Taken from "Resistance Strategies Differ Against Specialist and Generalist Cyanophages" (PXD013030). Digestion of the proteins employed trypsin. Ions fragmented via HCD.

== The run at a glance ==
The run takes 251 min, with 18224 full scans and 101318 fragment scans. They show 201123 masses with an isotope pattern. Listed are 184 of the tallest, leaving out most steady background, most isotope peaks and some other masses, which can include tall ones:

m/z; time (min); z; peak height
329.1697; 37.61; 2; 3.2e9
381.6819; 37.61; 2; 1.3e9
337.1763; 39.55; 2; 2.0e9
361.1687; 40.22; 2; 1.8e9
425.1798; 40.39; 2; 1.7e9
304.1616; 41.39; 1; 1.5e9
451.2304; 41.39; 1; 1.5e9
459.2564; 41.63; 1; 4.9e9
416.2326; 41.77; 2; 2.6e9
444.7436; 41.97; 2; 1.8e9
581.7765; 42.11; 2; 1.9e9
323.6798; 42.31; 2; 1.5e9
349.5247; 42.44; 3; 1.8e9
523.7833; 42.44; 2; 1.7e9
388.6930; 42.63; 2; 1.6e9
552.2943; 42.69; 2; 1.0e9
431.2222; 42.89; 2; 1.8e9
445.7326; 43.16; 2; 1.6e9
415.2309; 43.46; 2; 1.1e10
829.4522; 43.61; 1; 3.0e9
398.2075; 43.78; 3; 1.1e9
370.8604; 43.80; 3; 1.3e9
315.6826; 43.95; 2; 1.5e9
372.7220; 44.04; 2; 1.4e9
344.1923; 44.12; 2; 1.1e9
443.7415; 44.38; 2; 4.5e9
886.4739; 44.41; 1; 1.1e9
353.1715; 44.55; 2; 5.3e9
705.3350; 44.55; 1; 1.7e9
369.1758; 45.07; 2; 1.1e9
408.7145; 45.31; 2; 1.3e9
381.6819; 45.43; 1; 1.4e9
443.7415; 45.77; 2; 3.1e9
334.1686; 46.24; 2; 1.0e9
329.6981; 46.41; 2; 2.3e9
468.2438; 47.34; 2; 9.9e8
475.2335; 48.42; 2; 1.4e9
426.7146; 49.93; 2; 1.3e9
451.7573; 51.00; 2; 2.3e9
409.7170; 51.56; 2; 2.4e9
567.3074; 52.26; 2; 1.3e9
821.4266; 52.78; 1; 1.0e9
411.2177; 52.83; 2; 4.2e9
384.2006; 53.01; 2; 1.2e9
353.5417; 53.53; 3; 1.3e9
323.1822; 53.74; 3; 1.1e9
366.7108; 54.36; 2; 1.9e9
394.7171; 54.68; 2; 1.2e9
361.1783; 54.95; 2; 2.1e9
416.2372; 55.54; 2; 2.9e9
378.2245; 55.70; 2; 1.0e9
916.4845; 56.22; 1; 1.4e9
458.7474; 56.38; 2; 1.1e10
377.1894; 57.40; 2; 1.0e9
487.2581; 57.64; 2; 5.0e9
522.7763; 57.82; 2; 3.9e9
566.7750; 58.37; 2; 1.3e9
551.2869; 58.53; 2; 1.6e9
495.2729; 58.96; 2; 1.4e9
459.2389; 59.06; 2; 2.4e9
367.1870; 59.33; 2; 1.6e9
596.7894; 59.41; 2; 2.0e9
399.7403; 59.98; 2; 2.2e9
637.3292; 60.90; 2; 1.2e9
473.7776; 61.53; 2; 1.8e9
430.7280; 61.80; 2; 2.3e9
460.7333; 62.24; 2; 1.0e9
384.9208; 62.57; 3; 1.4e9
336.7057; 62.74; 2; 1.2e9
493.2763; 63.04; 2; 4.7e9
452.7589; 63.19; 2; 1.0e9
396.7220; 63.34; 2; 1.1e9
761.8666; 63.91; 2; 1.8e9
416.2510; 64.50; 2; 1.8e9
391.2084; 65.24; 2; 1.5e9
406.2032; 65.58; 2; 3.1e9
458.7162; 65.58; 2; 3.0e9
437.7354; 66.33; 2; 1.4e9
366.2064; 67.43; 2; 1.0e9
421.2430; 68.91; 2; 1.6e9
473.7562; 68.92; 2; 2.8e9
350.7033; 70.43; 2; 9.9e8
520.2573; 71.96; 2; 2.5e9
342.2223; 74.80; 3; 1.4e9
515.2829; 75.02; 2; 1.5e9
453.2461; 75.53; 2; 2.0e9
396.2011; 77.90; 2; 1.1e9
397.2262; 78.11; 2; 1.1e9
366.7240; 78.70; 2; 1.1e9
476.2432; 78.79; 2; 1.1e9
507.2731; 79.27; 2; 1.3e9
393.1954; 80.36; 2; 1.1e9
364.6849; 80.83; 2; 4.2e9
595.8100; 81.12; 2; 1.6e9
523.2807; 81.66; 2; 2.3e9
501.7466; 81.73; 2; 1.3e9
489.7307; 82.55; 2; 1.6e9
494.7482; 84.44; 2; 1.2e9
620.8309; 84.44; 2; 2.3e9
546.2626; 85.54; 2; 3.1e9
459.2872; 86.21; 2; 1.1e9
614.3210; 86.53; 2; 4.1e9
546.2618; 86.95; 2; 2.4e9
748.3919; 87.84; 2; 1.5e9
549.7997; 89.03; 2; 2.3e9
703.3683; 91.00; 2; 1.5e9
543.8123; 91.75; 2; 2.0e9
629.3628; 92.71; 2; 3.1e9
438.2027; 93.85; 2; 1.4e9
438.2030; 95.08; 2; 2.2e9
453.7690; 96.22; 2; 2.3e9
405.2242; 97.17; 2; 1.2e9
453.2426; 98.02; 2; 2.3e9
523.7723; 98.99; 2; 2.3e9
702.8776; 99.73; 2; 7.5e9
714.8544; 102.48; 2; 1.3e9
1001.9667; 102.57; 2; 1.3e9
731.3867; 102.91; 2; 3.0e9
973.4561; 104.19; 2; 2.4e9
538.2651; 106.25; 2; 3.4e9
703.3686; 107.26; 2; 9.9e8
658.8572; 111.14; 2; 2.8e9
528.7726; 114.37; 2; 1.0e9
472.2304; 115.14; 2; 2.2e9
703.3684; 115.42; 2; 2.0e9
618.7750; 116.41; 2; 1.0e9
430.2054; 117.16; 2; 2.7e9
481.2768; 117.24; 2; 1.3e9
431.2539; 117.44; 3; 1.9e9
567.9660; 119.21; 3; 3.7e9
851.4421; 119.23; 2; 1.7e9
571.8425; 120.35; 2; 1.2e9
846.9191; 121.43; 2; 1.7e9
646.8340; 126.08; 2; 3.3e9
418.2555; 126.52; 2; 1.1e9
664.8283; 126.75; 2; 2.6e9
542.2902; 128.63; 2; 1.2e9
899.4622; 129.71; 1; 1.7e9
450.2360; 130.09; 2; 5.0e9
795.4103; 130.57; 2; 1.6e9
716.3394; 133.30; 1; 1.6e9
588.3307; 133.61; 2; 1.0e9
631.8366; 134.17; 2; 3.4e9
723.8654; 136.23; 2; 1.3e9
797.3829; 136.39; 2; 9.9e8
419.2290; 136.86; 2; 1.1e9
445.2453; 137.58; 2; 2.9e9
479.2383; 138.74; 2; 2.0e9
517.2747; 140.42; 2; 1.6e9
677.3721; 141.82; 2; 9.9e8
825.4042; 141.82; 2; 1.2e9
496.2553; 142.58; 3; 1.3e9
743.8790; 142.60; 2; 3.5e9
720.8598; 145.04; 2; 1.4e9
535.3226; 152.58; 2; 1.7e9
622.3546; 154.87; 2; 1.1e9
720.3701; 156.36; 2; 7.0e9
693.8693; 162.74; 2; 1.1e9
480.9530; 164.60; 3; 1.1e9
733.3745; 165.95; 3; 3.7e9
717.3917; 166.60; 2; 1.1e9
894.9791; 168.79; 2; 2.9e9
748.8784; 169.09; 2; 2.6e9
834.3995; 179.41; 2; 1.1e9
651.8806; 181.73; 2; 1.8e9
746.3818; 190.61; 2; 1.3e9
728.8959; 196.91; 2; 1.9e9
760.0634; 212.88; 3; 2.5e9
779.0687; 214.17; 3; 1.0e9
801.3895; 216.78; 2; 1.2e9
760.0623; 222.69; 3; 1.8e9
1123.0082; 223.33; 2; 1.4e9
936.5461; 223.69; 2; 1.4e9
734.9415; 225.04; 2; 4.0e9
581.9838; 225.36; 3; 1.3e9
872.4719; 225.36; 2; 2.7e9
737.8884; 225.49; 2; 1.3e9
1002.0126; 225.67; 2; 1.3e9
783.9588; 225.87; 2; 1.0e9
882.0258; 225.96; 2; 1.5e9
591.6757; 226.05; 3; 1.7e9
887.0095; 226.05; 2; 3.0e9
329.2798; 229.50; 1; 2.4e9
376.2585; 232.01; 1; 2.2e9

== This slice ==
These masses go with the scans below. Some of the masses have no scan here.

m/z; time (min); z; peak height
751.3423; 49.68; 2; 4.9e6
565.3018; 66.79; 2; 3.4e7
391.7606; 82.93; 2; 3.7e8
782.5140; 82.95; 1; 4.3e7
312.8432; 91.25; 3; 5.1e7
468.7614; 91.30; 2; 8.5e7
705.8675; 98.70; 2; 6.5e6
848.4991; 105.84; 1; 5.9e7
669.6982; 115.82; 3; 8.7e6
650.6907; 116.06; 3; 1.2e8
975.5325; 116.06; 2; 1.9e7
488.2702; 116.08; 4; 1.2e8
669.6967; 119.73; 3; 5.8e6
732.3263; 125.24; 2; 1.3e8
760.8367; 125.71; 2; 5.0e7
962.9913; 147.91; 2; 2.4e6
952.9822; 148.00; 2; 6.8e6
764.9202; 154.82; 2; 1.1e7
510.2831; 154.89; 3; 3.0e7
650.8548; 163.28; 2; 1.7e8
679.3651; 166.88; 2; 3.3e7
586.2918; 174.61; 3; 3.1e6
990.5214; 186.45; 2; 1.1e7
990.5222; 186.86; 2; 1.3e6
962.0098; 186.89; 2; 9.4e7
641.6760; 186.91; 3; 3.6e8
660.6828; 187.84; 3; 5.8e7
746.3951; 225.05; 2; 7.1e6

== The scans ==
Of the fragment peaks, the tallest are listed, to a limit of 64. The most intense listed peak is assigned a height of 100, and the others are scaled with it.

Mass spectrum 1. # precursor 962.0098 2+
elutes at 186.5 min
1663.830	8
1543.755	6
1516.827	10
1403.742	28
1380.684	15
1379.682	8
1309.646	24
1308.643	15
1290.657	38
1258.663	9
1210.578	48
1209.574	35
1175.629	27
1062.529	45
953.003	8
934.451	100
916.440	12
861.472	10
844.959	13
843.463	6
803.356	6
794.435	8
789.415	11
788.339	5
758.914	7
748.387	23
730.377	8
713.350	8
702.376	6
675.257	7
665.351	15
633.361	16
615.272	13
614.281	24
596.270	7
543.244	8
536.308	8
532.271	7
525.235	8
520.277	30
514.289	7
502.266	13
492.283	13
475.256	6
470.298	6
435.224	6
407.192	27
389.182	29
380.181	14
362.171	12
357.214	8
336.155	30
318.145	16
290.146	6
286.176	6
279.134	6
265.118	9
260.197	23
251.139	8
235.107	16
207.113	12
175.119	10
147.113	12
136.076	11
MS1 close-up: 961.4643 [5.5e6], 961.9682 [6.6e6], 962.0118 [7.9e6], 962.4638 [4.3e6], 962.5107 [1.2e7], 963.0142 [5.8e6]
Call: AYTALLDLKPGDEFEIK (99%)
Assigned peaks:
m/z 934.451: y8
m/z 1290.657: y11
m/z 520.277: b5
m/z 336.155: b3
m/z 389.182: b4-H2O
m/z 1403.742: y12
m/z 407.192: b4
m/z 1175.629: y10
m/z 748.387: b7
m/z 260.197: y2
m/z 318.145: b3-H2O
m/z 235.107: b2
m/z 633.361: b6
m/z 665.351: y5
m/z 844.959: y15++
m/z 502.266: b5-H2O
m/z 492.283: a5
m/z 147.113: y1
m/z 207.113: a2
m/z 916.440: y8-H2O
m/z 136.076: imm Y
m/z 861.472: b8
m/z 1516.827: y13
m/z 1258.663: b12
m/z 265.118: internal-YT
m/z 357.214: internal-DLK
m/z 1663.830: b15
m/z 730.377: b7-H2O
m/z 536.308: y4
m/z 794.435: y14++
m/z 953.003: precursor-H2O++
m/z 758.914: y13++
m/z 702.376: y12++
m/z 286.176: internal-TAL
m/z 843.463: b8-H2O
m/z 470.298: internal-LDLK

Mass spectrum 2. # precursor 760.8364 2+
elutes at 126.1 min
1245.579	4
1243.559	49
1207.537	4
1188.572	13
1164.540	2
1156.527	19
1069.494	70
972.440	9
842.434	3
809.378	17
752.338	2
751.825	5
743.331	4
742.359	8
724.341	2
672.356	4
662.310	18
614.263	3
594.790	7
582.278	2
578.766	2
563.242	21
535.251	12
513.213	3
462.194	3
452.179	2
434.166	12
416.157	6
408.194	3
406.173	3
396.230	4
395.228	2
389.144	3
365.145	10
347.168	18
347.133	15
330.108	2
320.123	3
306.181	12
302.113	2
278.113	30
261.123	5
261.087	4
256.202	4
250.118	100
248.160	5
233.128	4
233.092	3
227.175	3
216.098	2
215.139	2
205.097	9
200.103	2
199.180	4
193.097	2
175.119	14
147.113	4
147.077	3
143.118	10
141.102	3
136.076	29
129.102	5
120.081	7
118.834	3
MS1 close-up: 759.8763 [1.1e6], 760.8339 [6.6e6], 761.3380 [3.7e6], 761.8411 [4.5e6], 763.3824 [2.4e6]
Call: [Carbamidomethyl]-GYSSPYFVTDGDR (55%)
Assigned peaks:
m/z 250.118: a2
m/z 1069.494: y9
m/z 1243.559: y11
m/z 278.113: b2
m/z 136.076: imm Y
m/z 563.242: y5
m/z 1156.527: y10
m/z 347.168: y3
m/z 662.310: y6
m/z 809.378: y7
m/z 347.133: b3-H2O
m/z 175.119: y1
m/z 535.251: y9++
m/z 434.166: b4-H2O
m/z 365.145: b3
m/z 972.440: y8
m/z 120.081: imm F
m/z 261.123: internal-PY
m/z 751.825: precursor-H2O++
m/z 233.128: internal-PY-CO
m/z 462.194: y4
m/z 408.194: internal-PYF
m/z 578.766: y10++
m/z 452.179: b4

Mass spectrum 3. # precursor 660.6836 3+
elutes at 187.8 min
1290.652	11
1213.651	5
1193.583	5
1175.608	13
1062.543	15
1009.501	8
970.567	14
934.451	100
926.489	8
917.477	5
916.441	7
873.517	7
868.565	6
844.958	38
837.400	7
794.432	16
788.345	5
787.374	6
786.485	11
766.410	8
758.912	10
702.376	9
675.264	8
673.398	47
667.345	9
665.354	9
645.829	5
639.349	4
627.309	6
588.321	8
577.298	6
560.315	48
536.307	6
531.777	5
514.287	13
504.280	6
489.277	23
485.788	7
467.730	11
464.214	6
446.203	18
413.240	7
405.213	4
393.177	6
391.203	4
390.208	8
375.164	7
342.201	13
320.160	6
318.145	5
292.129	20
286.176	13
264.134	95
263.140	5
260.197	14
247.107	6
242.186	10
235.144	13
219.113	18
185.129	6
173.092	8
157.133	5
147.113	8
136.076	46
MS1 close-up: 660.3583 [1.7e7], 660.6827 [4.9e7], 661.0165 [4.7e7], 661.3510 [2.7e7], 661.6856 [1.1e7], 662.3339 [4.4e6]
Against scan 1, this peptide measures about 57.02 Da heavier. Recurring here: that scan's y4, y5, y8, y11, y12++, y13++, y14++ and y15++. Moved by the same mass: that scan's b2 to 292.129, b3 to 393.177, b4 to 464.214, b5 to 577.298.
Call: [Carbamidomethyl]-AYTALLDLKPGDEFEIK (75%)
Assigned peaks:
m/z 934.451: y8
m/z 264.134: a2
m/z 136.076: imm Y
m/z 844.958: y15++
m/z 292.129: b2
m/z 446.203: b4-H2O
m/z 794.432: y14++
m/z 1062.543: y9
m/z 260.197: y2
m/z 286.176: internal-TAL
m/z 342.201: internal-LLD
m/z 1290.652: y11
m/z 467.730: y8++
m/z 758.912: y13++
m/z 242.186: y2-H2O
m/z 665.354: y5
m/z 702.376: y12++
m/z 588.321: y10++
m/z 675.264: internal-PGDEFE
m/z 173.092: internal-TA
m/z 147.113: y1
m/z 926.489: y16++
m/z 375.164: b3-H2O
m/z 916.441: y8-H2O
m/z 837.400: y7
m/z 413.240: internal-ALLD
m/z 185.129: internal-AL
m/z 577.298: b5
m/z 393.177: b3
m/z 464.214: b4
m/z 536.307: y4
m/z 645.829: y11++
m/z 917.477: b16++
m/z 157.133: internal-AL-CO
m/z 531.777: y9++

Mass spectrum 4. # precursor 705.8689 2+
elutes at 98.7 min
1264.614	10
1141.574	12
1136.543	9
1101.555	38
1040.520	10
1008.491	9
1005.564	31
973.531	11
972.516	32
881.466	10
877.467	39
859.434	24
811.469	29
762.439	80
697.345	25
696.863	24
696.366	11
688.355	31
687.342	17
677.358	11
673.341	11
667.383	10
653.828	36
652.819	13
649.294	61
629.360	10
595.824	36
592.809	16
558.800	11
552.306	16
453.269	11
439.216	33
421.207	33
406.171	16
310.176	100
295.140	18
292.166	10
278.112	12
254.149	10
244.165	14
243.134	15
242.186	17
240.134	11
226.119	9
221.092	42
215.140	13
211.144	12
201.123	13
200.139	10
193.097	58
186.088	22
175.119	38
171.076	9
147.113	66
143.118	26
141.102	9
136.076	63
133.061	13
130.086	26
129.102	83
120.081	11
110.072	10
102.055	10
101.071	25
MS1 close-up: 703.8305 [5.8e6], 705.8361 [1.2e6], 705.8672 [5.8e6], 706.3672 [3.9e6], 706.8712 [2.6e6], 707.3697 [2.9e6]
Call: GYGQKDPLIEYK (60%) / GYGQKDPLLEYK (40%)
Assigned peaks under the best match:
m/z 310.176: y2
m/z 129.102: y1-H2O
m/z 762.439: y6
m/z 147.113: y1
m/z 136.076: imm Y
m/z 649.294: b6
m/z 193.097: a2
m/z 221.092: b2
m/z 877.467: y7
m/z 1101.555: b10
m/z 595.824: y10++
m/z 439.216: y3
m/z 421.207: y3-H2O
m/z 972.516: b9
m/z 1005.564: y8
m/z 130.086: y1-NH3
m/z 697.345: precursor-NH3++
m/z 101.071: imm Q
m/z 859.434: b8
m/z 696.863: precursor-H2O++
m/z 186.088: internal-GQ
m/z 406.171: b4
m/z 552.306: y4
m/z 243.134: internal-IE
m/z 215.140: internal-IE-CO
m/z 278.112: b3
m/z 211.144: internal-PL
m/z 677.358: y11++
m/z 453.269: internal-PLIE
m/z 558.800: y9-NH3++
m/z 1264.614: b11
m/z 102.055: imm E
m/z 292.166: y2-H2O

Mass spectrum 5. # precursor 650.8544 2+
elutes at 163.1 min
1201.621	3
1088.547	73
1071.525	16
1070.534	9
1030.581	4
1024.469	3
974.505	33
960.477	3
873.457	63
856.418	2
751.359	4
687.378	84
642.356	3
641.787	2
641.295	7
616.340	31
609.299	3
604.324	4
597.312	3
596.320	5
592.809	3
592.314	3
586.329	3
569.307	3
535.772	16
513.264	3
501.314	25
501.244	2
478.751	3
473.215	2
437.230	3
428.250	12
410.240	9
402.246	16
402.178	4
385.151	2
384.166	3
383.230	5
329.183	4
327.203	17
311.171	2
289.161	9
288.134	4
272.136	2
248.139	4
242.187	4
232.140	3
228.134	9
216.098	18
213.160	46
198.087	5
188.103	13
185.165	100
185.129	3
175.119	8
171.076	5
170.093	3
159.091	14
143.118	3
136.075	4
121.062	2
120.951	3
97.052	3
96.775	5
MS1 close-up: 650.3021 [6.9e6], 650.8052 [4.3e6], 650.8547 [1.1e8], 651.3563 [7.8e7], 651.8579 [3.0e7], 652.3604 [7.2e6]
Call: VLNTWADVLNR (50%) / VINTWADVLNR (50%)
Assigned peaks under the best match:
m/z 185.165: a2
m/z 687.378: y6
m/z 1088.547: y9
m/z 873.457: y7
m/z 213.160: b2
m/z 974.505: y8
m/z 616.340: y5
m/z 501.314: y4
m/z 216.098: internal-NT
m/z 327.203: b3
m/z 535.772: y9-H2O++
m/z 1071.525: y9-NH3
m/z 402.246: y3
m/z 159.091: imm W
m/z 188.103: internal-NT-CO
m/z 428.250: b4
m/z 1070.534: y9-H2O
m/z 228.134: internal-LN
m/z 289.161: y2
m/z 410.240: b4-H2O
m/z 175.119: y1
m/z 596.320: b5-H2O
m/z 198.087: internal-NT-H2O
m/z 329.183: internal-LNT
m/z 288.134: internal-TW
m/z 402.178: internal-NTW
m/z 437.230: y7++
m/z 592.809: y10-NH3++
m/z 384.166: internal-NTW-H2O
m/z 592.314: y10-H2O++
m/z 1201.621: y10
m/z 478.751: y8-H2O++
m/z 311.171: internal-LNT-H2O
m/z 473.215: internal-NTWA
m/z 272.136: y2-NH3

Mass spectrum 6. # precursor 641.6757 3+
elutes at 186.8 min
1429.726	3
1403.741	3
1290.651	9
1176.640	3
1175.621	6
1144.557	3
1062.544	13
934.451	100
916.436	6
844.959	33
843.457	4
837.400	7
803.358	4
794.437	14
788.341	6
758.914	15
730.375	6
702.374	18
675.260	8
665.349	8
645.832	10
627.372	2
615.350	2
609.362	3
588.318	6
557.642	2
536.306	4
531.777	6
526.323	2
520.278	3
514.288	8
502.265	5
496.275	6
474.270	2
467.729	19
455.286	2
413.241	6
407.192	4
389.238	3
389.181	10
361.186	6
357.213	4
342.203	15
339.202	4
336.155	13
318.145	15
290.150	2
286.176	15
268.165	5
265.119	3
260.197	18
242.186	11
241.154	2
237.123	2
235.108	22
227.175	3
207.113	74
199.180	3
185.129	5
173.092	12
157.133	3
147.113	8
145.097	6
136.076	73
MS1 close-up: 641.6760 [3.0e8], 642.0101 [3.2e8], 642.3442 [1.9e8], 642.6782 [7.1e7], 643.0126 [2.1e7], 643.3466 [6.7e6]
Same neutral mass as scan 1, at another charge and at about the same time. The peaks in common include scan 1's y8, y10, y11, y12, y12++, y13++, y14++ and y15++.
Call: AYTALLDLKPGDEFEIK (99%)
Assigned peaks:
m/z 934.451: y8
m/z 207.113: a2
m/z 136.076: imm Y
m/z 844.959: y15++
m/z 235.108: b2
m/z 467.729: y8++
m/z 260.197: y2
m/z 702.374: y12++
m/z 286.176: internal-TAL
m/z 318.145: b3-H2O
m/z 758.914: y13++
m/z 342.203: internal-LLD
m/z 794.437: y14++
m/z 336.155: b3
m/z 1062.544: y9
m/z 173.092: internal-TA
m/z 242.186: y2-H2O
m/z 645.832: y11++
m/z 389.181: b4-H2O
m/z 1290.651: y11
m/z 147.113: y1
m/z 665.349: y5
m/z 675.260: internal-PGDEFE
m/z 837.400: y7
m/z 1175.621: y10
m/z 916.436: y8-H2O
m/z 413.241: internal-ALLD
m/z 588.318: y10++
m/z 531.777: y9++
m/z 730.375: b7-H2O
m/z 145.097: internal-TA-CO
m/z 268.165: internal-TAL-H2O
m/z 502.265: b5-H2O
m/z 185.129: internal-AL
m/z 357.213: internal-DLK
m/z 407.192: b4
m/z 536.306: y4
m/z 843.457: b8-H2O
m/z 157.133: internal-AL-CO
m/z 265.119: internal-YT
m/z 520.278: b5
m/z 199.180: internal-LL-CO
m/z 389.238: y3
m/z 227.175: internal-LL
m/z 1403.741: y12
m/z 615.350: b6-H2O
m/z 455.286: internal-LLDL
m/z 237.123: internal-YT-CO

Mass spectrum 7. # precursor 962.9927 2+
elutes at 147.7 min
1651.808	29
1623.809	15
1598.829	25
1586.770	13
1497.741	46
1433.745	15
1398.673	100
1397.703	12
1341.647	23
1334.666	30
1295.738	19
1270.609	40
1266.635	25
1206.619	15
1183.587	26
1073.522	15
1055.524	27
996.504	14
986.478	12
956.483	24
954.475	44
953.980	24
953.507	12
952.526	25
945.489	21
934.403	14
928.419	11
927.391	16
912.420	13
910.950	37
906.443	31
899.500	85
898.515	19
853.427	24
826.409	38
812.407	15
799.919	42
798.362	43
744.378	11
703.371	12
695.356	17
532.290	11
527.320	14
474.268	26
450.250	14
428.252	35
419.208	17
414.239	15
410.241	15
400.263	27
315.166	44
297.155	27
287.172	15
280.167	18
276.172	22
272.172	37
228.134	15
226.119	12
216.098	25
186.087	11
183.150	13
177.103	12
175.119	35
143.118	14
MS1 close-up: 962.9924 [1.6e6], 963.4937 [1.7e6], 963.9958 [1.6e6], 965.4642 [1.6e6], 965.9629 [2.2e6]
Call: GGSLIVGASQTTGTYLM[Oxidation]PR (98%)
Assigned peaks:
m/z 1398.673: y13
m/z 1497.741: y14
m/z 954.475: y8
m/z 315.166: b4
m/z 1270.609: y11
m/z 272.172: y2
m/z 428.252: b5
m/z 175.119: y1
m/z 1334.666: y13-CH4SO
m/z 297.155: b4-H2O
m/z 1055.524: y9
m/z 1183.587: y10
m/z 216.098: internal-GAS
m/z 853.427: y7
m/z 953.980: precursor-H2O++
m/z 1341.647: y12
m/z 419.208: y3
m/z 695.356: y5
m/z 1433.745: y14-CH4SO
m/z 287.172: a4
m/z 410.241: b5-H2O
m/z 1206.619: y11-CH4SO
m/z 228.134: internal-VGA
m/z 527.320: b6
m/z 953.507: b11-H2O
m/z 532.290: y4

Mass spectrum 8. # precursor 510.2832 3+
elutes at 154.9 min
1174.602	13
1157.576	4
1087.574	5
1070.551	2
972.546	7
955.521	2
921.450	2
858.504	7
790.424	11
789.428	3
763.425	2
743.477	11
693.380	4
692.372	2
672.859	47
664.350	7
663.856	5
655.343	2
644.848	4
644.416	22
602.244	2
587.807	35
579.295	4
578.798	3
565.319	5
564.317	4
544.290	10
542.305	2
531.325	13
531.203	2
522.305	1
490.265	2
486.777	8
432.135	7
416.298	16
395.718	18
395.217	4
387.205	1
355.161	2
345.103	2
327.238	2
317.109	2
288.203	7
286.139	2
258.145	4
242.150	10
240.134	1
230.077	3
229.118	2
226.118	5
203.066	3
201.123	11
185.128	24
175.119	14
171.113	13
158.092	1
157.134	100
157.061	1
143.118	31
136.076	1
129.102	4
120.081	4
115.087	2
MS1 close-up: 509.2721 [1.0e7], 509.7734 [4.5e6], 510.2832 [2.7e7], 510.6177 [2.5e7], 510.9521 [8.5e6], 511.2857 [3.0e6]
Call: AIGLSDNDVLDKLR (99%)
Assigned peaks:
m/z 157.134: a2
m/z 672.859: y12++
m/z 587.807: y10++
m/z 143.118: internal-IG-CO
m/z 185.128: b2
m/z 416.298: y3
m/z 175.119: y1
m/z 1174.602: y10
m/z 171.113: internal-IG
m/z 531.325: y4
m/z 743.477: y6
m/z 201.123: internal-LS
m/z 242.150: b3
m/z 544.290: y9++
m/z 486.777: y8++
m/z 664.350: y12-NH3++
m/z 858.504: y7
m/z 972.546: y8
m/z 288.203: y2
m/z 432.135: internal-SDND
m/z 1087.574: y9
m/z 663.856: y12-H2O++
m/z 579.295: y10-NH3++
m/z 258.145: internal-GLS
m/z 1157.576: y10-NH3
m/z 578.798: y10-H2O++
m/z 203.066: internal-SD
m/z 230.077: internal-DN
m/z 229.118: internal-LD
m/z 317.109: internal-SDN
m/z 1070.551: y9-NH3
m/z 345.103: internal-DND
m/z 955.521: y8-NH3
m/z 240.134: internal-GLS-H2O
m/z 158.092: y1-NH3

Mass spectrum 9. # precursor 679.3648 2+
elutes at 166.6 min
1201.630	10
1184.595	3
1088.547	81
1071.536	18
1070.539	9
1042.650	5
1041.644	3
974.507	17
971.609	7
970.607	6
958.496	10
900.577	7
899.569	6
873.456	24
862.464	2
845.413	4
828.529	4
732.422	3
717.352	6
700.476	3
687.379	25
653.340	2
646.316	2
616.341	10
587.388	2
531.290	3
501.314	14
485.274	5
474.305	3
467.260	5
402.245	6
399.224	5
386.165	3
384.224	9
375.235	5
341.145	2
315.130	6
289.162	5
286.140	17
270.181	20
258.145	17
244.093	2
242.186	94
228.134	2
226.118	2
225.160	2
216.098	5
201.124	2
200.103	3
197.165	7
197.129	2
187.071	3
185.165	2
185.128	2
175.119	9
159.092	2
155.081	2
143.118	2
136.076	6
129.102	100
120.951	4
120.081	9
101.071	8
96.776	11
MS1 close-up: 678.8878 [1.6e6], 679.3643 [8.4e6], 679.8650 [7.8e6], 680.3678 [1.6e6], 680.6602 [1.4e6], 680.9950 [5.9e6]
Call: [Carbamidomethyl]-VLNTWADVLNR (40%) / [Carbamidomethyl]-VINTWADVLNR (40%)
Assigned peaks under the best match:
m/z 129.102: a1
m/z 242.186: a2
m/z 1088.547: y9
m/z 687.379: y6
m/z 873.456: y7
m/z 270.181: b2
m/z 974.507: y8
m/z 286.140: internal-ADV
m/z 501.314: y4
m/z 616.341: y5
m/z 1201.630: y10
m/z 175.119: y1
m/z 384.224: b3
m/z 1070.539: y9-H2O
m/z 402.245: y3
m/z 467.260: b4-H2O
m/z 216.098: internal-NT
m/z 399.224: internal-ADVL
m/z 485.274: b4
m/z 289.162: y2
m/z 187.071: internal-AD
m/z 159.092: imm W
m/z 653.340: b5-H2O
m/z 228.134: internal-LN

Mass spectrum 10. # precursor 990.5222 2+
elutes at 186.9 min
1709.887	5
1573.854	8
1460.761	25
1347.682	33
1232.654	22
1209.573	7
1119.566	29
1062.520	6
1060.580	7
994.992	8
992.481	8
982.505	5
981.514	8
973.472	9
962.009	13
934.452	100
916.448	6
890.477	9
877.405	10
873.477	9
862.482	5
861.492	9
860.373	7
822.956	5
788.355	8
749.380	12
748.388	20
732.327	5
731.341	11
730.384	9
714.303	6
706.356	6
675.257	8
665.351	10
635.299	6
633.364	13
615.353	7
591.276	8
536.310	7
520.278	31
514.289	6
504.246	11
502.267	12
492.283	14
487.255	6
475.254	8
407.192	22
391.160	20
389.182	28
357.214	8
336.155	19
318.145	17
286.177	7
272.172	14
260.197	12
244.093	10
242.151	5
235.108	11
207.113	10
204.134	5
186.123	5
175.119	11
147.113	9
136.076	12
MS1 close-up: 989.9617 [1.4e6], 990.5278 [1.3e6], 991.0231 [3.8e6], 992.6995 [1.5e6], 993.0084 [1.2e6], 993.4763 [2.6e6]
Compared with scan 6, the neutral mass is about 57.02 Da heavier. Recurring here: scan 6's b3, b4, b5, y1, y2, y4, y5 and y8. Moved by the same mass, divided by the ion's charge: scan 6's y9 to 1119.566, y10 to 1232.654, y11 to 1347.682, y12 to 1460.761, y14++ to 822.956.
Call: AYTALLDLK[Carbamidomethyl]PGDEFEIK (90%)
Assigned peaks:
m/z 934.452: y8
m/z 1347.682: y11
m/z 520.278: b5
m/z 1119.566: y9
m/z 389.182: b4-H2O
m/z 1460.761: y12
m/z 407.192: b4
m/z 1232.654: y10
m/z 748.388: b7
m/z 336.155: b3
m/z 318.145: b3-H2O
m/z 492.283: a5
m/z 633.364: b6
m/z 260.197: y2
m/z 502.267: b5-H2O
m/z 136.076: imm Y
m/z 235.108: b2
m/z 207.113: a2
m/z 665.351: y5
m/z 147.113: y1
m/z 873.477: y15++
m/z 730.384: b7-H2O
m/z 981.514: precursor-H2O++
m/z 1573.854: y13
m/z 615.353: b6-H2O
m/z 536.310: y4
m/z 286.177: internal-TAL
m/z 916.448: y8-H2O
m/z 822.956: y14++

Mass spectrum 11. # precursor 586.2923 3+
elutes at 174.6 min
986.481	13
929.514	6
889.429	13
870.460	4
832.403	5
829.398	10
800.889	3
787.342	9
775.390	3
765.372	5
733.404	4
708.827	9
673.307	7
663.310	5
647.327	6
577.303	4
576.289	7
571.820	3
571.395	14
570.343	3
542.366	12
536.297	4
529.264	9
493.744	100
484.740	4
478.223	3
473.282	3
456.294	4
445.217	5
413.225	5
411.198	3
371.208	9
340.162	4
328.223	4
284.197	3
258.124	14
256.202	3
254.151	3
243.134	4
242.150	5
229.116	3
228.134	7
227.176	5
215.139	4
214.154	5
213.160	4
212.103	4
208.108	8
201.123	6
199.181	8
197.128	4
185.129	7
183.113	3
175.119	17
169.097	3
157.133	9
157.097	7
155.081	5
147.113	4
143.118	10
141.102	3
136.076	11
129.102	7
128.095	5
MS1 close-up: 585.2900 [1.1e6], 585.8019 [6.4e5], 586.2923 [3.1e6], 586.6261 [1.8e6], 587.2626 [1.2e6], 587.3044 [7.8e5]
Call: VGALAC[Carbamidomethyl]WEHYNPLAR (99%)
Assigned peaks:
m/z 175.119: y1
m/z 136.076: imm Y
m/z 829.398: y14++
m/z 708.827: y11++
m/z 129.102: a2
m/z 228.134: b3
m/z 673.307: y10++
m/z 157.097: b2
m/z 242.150: internal-GAL
m/z 765.372: y12++
m/z 870.460: y7
m/z 733.404: y6
m/z 456.294: y4
m/z 800.889: y13++
m/z 570.343: y5

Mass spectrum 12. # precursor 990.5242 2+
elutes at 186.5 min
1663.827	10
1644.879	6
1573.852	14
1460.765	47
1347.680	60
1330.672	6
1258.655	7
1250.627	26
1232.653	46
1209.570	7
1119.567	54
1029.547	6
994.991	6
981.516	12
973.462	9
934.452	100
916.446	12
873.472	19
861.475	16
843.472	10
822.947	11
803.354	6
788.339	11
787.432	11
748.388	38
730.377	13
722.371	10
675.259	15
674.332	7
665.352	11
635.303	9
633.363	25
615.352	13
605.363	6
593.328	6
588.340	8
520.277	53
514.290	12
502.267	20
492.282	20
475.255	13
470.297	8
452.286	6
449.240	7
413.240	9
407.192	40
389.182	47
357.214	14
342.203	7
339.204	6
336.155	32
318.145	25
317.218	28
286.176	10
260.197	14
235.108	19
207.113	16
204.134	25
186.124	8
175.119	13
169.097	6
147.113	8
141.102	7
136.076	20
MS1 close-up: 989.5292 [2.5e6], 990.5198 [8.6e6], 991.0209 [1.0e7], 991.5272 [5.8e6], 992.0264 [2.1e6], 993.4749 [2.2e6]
The same precursor as scan 10 and at about the same time. A modification may sit on another residue here, which would move the fragments between the two sites. Shared peaks include scan 10's b7, y9, y10, y11, y12, y13, y14++ and y15++.
Call: AYTALLDLKPGDEFEIK[Carbamidomethyl] (65%) / AYTALLDLK[Carbamidomethyl]PGDEFEIK (10%)
Assigned peaks under the best match:
m/z 1347.680: y11
m/z 1119.567: y9
m/z 520.277: b5
m/z 1460.765: y12
m/z 389.182: b4-H2O
m/z 1232.653: y10
m/z 407.192: b4
m/z 748.388: b7
m/z 336.155: b3
m/z 317.218: y2
m/z 204.134: y1
m/z 633.363: b6
m/z 318.145: b3-H2O
m/z 492.282: a5
m/z 502.267: b5-H2O
m/z 136.076: imm Y
m/z 235.108: b2
m/z 873.472: y15++
m/z 861.475: b8
m/z 207.113: a2
m/z 675.259: internal-PGDEFE
m/z 1573.852: y13
m/z 357.214: internal-DLK
m/z 730.377: b7-H2O
m/z 615.352: b6-H2O
m/z 981.516: precursor-H2O++
m/z 787.432: y13++
m/z 822.947: y14++
m/z 286.176: internal-TAL
m/z 1663.827: b15
m/z 722.371: y5
m/z 413.240: internal-ALLD
m/z 973.462: y8-H2O
m/z 186.124: y1-H2O
m/z 470.297: internal-LDLK
m/z 342.203: internal-LLD
m/z 449.240: internal-YTAL
m/z 605.363: a6
m/z 593.328: y4
m/z 1644.879: y14

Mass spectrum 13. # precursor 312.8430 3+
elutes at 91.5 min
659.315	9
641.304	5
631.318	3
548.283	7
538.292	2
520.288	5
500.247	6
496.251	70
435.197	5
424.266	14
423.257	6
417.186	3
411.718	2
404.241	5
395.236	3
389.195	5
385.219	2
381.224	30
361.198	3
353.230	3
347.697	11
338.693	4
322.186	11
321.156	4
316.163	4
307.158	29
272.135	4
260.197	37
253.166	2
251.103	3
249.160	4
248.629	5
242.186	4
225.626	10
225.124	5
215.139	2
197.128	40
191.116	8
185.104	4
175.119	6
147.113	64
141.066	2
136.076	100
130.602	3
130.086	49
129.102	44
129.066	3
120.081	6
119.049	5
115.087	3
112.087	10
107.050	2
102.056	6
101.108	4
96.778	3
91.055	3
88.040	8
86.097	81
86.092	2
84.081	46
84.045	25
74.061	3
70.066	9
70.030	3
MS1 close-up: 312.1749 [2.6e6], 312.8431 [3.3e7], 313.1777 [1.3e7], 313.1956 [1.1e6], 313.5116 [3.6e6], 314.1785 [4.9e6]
Call: ELRDYLK (99%)
Assigned peaks:
m/z 136.076: imm Y
m/z 86.097: imm L/I
m/z 496.251: b4-H2O
m/z 147.113: y1
m/z 130.086: y1-NH3
m/z 84.081: imm K-NH3
m/z 129.102: y1-H2O
m/z 260.197: y2
m/z 381.224: b3-H2O
m/z 84.045: imm E-H2O
m/z 347.697: y5++
m/z 112.087: imm R-NH3
m/z 659.315: b5-H2O
m/z 88.040: imm D
m/z 191.116: b3-H2O++
m/z 548.283: internal-LRDY
m/z 102.056: a1
m/z 423.257: y3
m/z 404.241: y6++
m/z 225.124: b2-H2O
m/z 248.629: b4-H2O++
m/z 435.197: internal-RDY
m/z 242.186: y2-H2O
m/z 272.135: internal-RD
m/z 338.693: y5-H2O++
m/z 101.108: imm K
m/z 395.236: y6-H2O++
m/z 74.061: y1++
m/z 130.602: y2++
m/z 538.292: y4
m/z 385.219: internal-LRD
m/z 215.139: a2

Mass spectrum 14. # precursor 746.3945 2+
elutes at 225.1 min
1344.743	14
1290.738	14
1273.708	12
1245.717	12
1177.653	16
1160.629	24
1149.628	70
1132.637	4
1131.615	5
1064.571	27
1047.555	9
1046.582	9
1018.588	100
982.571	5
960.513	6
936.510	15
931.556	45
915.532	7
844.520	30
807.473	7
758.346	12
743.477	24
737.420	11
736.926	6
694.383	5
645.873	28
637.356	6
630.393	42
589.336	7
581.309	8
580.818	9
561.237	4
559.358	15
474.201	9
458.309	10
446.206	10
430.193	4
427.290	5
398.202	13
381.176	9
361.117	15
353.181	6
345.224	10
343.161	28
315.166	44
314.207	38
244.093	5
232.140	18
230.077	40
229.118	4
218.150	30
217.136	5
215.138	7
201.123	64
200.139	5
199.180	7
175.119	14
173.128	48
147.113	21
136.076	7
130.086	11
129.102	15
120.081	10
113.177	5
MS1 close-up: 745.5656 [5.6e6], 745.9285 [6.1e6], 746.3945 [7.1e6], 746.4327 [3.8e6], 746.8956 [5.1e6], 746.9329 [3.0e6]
Call: unidentified

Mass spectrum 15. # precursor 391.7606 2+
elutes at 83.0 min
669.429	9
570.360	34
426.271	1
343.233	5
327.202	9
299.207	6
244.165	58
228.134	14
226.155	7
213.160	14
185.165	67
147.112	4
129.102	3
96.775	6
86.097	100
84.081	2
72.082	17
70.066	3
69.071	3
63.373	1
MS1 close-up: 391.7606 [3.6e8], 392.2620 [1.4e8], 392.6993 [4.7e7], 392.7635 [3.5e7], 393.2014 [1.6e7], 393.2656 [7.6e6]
Call: IVGGIVPK (99%)
Assigned peaks:
m/z 86.097: imm L/I
m/z 185.165: a2
m/z 244.165: y2
m/z 570.360: y6
m/z 72.082: imm V
m/z 213.160: b2
m/z 228.134: internal-GGI
m/z 327.202: b4
m/z 669.429: y7
m/z 226.155: y2-H2O
m/z 299.207: a4
m/z 343.233: y3
m/z 147.112: y1
m/z 129.102: y1-H2O
m/z 70.066: imm P
m/z 84.081: imm K-NH3

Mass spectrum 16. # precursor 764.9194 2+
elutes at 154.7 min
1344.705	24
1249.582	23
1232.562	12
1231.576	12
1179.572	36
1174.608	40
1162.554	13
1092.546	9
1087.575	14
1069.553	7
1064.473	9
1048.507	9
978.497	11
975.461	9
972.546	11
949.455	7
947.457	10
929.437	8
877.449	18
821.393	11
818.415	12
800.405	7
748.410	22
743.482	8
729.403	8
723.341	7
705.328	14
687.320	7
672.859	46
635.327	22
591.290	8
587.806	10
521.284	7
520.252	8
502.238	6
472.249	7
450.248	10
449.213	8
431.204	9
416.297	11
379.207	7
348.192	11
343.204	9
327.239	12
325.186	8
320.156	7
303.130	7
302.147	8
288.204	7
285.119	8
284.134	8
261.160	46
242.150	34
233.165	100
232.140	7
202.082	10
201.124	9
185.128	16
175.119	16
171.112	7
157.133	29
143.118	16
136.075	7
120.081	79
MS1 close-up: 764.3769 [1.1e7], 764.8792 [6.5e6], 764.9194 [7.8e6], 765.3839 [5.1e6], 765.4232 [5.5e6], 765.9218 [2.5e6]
Same neutral mass as scan 8, in a different charge state and at about the same time. Shared peaks include that scan's y2, y3, y6, y8, y9, y10, y10++ and y12++.
Call: AIGLSDNDVLDKLR (99%)
Assigned peaks:
m/z 672.859: y12++
m/z 1174.608: y10
m/z 242.150: b3
m/z 157.133: a2
m/z 1344.705: y12
m/z 185.128: b2
m/z 175.119: y1
m/z 1087.575: y9
m/z 972.546: y8
m/z 416.297: y3
m/z 587.806: y10++
m/z 729.403: y13++
m/z 743.482: y6
m/z 288.204: y2

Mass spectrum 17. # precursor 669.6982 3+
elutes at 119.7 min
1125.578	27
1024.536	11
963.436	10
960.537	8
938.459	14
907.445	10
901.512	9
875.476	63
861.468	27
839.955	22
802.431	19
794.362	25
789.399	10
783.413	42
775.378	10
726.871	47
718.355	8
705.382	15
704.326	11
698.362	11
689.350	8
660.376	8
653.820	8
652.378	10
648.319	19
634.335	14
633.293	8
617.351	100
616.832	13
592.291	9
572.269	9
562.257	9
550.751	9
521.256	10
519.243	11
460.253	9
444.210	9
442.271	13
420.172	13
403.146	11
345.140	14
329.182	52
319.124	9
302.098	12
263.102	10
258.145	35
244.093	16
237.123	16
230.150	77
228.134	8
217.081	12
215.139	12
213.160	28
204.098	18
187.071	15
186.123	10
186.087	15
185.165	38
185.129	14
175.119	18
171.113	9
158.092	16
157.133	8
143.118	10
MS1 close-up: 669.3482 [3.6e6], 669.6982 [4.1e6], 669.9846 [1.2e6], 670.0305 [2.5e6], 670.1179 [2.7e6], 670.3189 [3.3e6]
Call: unassigned

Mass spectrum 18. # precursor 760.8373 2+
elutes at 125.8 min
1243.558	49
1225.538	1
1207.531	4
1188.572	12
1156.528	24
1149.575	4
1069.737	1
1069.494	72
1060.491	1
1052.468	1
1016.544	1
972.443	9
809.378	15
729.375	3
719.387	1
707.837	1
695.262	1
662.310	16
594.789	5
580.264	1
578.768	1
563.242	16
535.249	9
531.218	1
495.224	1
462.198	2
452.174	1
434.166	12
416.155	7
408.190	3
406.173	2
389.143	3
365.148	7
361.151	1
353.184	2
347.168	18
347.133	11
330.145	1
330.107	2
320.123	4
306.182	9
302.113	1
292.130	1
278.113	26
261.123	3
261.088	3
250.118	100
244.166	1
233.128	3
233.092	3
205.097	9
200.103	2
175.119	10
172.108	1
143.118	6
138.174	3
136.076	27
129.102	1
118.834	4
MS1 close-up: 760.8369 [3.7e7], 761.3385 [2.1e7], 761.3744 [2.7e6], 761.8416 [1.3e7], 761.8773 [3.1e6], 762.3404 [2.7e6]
Call: [Carbamidomethyl]-GYSSPYFVTDGDR (60%)
Assigned peaks:
m/z 250.118: a2
m/z 1069.494: y9
m/z 1243.558: y11
m/z 136.076: imm Y
m/z 278.113: b2
m/z 1156.528: y10
m/z 347.168: y3
m/z 563.242: y5
m/z 662.310: y6
m/z 809.378: y7
m/z 434.166: b4-H2O
m/z 347.133: b3-H2O
m/z 175.119: y1
m/z 972.443: y8
m/z 535.249: y9++
m/z 365.148: b3
m/z 261.123: internal-PY
m/z 408.190: internal-PYF
m/z 233.128: internal-PY-CO
m/z 462.198: y4
m/z 1052.468: y9-NH3
m/z 452.174: b4
m/z 578.768: y10++
m/z 330.145: y3-NH3
m/z 1225.538: y11-H2O
m/z 531.218: b5-H2O
m/z 495.224: internal-SPYF

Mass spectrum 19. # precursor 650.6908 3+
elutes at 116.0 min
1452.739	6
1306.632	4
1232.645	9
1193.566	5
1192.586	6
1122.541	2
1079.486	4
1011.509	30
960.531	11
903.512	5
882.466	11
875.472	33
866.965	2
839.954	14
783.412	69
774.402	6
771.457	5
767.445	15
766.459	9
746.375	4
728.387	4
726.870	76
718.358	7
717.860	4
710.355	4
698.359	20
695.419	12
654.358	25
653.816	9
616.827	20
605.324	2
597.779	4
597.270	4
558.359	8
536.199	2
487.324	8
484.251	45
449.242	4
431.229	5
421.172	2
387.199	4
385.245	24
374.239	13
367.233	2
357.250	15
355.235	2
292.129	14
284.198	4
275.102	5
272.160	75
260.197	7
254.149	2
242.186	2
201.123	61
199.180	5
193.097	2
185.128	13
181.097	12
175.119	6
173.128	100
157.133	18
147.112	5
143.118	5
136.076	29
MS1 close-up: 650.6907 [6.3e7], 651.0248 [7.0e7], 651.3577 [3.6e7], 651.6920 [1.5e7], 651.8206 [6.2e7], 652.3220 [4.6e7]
Call: TVAIIGYGSQGHAHALNLK (99%)
Assigned peaks:
m/z 173.128: a2
m/z 726.870: y14++
m/z 272.160: b3
m/z 783.412: y15++
m/z 201.123: b2
m/z 875.472: y17++
m/z 136.076: imm Y
m/z 385.245: b4
m/z 616.827: y12++
m/z 698.359: y13++
m/z 157.133: internal-AI-CO
m/z 357.250: a4
m/z 839.954: y16++
m/z 374.239: y3
m/z 185.128: internal-AI
m/z 695.419: y6
m/z 960.531: y9
m/z 766.459: y7
m/z 1232.645: y12
m/z 558.359: y5
m/z 487.324: y4
m/z 718.358: y14-NH3++
m/z 260.197: y2
m/z 774.402: y15-H2O++
m/z 1452.739: y14
m/z 903.512: y8
m/z 147.112: y1
m/z 717.860: y14-H2O++
m/z 284.198: internal-VAI
m/z 242.186: y2-H2O
m/z 866.965: y17-NH3++
m/z 254.149: b3-H2O
m/z 355.235: internal-AIIG
m/z 367.233: b4-H2O

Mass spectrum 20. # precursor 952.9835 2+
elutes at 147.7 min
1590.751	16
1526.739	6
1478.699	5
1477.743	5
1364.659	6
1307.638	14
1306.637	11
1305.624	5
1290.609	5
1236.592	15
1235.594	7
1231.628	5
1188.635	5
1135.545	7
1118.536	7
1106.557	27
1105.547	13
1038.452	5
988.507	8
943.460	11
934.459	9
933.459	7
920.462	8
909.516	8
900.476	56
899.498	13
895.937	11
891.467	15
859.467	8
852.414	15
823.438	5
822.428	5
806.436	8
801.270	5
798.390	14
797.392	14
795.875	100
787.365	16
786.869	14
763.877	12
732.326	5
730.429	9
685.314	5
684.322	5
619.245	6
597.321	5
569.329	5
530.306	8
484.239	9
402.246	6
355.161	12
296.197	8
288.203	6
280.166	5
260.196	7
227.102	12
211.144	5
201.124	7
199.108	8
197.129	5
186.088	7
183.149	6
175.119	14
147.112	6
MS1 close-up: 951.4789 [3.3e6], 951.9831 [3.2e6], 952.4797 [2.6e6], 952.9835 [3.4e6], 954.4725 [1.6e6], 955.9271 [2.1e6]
Call: LSIPEQTM[Oxidation]EESLQNLR as its M+1 isotope (90%)
Assigned peaks:
m/z 795.875: y13++
m/z 787.365: y13-NH3++
m/z 1590.751: y13
m/z 852.414: y14++
m/z 1236.592: y10
m/z 786.869: y13-H2O++
m/z 175.119: y1
m/z 763.877: y13-CH4SO++
m/z 355.161: internal-PEQ
m/z 227.102: internal-PE
m/z 943.460: precursor-H2O++
m/z 895.937: y15++
m/z 730.429: y6
m/z 530.306: y4
m/z 988.507: y8
m/z 296.197: b3-H2O
m/z 859.467: y7
m/z 199.108: internal-PE-CO
m/z 201.124: b2
m/z 1135.545: y9
m/z 1526.739: y13-CH4SO
m/z 1364.659: y11
m/z 402.246: y3
m/z 288.203: y2
m/z 183.149: internal-IP-CO
m/z 211.144: internal-IP

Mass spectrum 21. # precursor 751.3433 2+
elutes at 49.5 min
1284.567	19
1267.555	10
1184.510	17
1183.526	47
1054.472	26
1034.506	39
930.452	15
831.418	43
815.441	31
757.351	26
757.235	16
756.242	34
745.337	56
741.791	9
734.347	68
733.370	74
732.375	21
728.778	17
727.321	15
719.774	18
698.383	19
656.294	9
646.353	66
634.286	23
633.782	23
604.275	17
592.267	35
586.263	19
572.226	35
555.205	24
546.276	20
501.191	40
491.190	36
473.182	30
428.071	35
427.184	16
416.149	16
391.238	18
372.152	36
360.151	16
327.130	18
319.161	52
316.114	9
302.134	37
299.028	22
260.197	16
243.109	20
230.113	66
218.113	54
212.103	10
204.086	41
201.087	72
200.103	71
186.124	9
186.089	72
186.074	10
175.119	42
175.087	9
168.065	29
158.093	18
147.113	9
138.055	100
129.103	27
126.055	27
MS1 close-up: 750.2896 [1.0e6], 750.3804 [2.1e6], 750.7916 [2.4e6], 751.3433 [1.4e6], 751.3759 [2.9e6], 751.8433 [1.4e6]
Call: none found

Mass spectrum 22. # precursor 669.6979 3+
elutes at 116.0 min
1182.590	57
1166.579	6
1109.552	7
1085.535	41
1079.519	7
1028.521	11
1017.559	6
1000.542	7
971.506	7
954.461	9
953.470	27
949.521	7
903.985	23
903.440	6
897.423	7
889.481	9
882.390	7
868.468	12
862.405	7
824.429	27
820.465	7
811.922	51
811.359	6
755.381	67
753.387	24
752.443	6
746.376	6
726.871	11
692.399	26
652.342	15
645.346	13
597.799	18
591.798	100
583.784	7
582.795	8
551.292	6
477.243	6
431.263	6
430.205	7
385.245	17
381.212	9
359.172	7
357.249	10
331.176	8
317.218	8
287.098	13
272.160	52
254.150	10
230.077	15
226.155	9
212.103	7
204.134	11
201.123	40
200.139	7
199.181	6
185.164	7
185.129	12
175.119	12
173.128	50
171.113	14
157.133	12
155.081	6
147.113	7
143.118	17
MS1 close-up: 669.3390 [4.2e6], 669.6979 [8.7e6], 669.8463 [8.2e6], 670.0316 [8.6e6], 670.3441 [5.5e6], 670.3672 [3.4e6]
Call: unidentified

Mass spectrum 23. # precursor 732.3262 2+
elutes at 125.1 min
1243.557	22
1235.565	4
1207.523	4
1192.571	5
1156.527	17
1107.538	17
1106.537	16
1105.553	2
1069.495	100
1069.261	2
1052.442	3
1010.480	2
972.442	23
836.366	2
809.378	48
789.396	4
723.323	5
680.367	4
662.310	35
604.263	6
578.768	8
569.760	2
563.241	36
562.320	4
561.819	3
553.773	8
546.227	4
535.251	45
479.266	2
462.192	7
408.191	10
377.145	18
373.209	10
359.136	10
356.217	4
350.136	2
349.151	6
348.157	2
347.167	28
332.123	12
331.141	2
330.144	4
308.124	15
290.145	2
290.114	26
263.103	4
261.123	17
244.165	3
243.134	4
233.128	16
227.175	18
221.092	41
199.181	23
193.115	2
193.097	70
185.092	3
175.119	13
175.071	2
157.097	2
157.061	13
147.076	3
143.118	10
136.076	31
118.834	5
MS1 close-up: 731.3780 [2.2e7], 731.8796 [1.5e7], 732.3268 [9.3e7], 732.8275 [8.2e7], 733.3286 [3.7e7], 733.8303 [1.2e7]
Call: GYSSPYFVTDGDR (99%)
Assigned peaks:
m/z 1069.495: y9
m/z 193.097: a2
m/z 809.378: y7
m/z 535.251: y9++
m/z 221.092: b2
m/z 563.241: y5
m/z 662.310: y6
m/z 136.076: imm Y
m/z 347.167: y3
m/z 290.114: b3-H2O
m/z 972.442: y8
m/z 1243.557: y11
m/z 377.145: b4-H2O
m/z 1156.527: y10
m/z 261.123: internal-PY
m/z 233.128: internal-PY-CO
m/z 308.124: b3
m/z 157.061: internal-SS-H2O
m/z 175.119: y1
m/z 408.191: internal-PYF
m/z 578.768: y10++
m/z 462.192: y4
m/z 723.323: precursor-H2O++
m/z 330.144: y3-NH3
m/z 147.076: internal-SS-CO
m/z 185.092: internal-SP
m/z 157.097: internal-SP-CO
m/z 348.157: internal-SPY
m/z 175.071: internal-SS
m/z 290.145: y2
m/z 569.760: y10-H2O++
Probable co-eluting peptide: LIEPGYDSLTPEK, 2+, precursor 731.38. Ions: b2 227.175, b3 356.217, y3 373.209, y7 789.396, y10 1106.537

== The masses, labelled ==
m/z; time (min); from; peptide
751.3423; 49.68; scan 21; unassigned
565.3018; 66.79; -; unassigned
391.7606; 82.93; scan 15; IVGGIVPK
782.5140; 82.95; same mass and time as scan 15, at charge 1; IVGGIVPK
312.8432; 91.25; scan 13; ELRDYLK
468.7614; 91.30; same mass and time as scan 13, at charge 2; ELRDYLK
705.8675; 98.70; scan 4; GYGQKDPLIEYK (I or L uncertain)
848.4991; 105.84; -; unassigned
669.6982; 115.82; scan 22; unassigned
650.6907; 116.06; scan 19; TVAIIGYGSQGHAHALNLK
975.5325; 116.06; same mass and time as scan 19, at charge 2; TVAIIGYGSQGHAHALNLK
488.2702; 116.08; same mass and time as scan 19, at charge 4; TVAIIGYGSQGHAHALNLK
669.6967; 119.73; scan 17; unassigned
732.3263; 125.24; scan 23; GYSSPYFVTDGDR
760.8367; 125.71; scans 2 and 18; [Carbamidomethyl]-GYSSPYFVTDGDR (uncertain)
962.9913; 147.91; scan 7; GGSLIVGASQTTGTYLM[Oxidation]PR
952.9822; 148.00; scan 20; LSIPEQTM[Oxidation]EESLQNLR as its M+1 isotope
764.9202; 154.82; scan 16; AIGLSDNDVLDKLR
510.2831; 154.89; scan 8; AIGLSDNDVLDKLR
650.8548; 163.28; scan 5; VLNTWADVLNR (I or L uncertain)
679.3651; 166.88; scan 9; [Carbamidomethyl]-VLNTWADVLNR (only a guess)
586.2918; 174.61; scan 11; VGALAC[Carbamidomethyl]WEHYNPLAR
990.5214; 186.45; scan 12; AYTALLDLKPGDEFEIK[Carbamidomethyl] (uncertain)
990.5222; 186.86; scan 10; AYTALLDLK[Carbamidomethyl]PGDEFEIK
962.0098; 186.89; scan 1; AYTALLDLKPGDEFEIK
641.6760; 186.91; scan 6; AYTALLDLKPGDEFEIK
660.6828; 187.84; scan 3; [Carbamidomethyl]-AYTALLDLKPGDEFEIK (uncertain)
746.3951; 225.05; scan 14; unassigned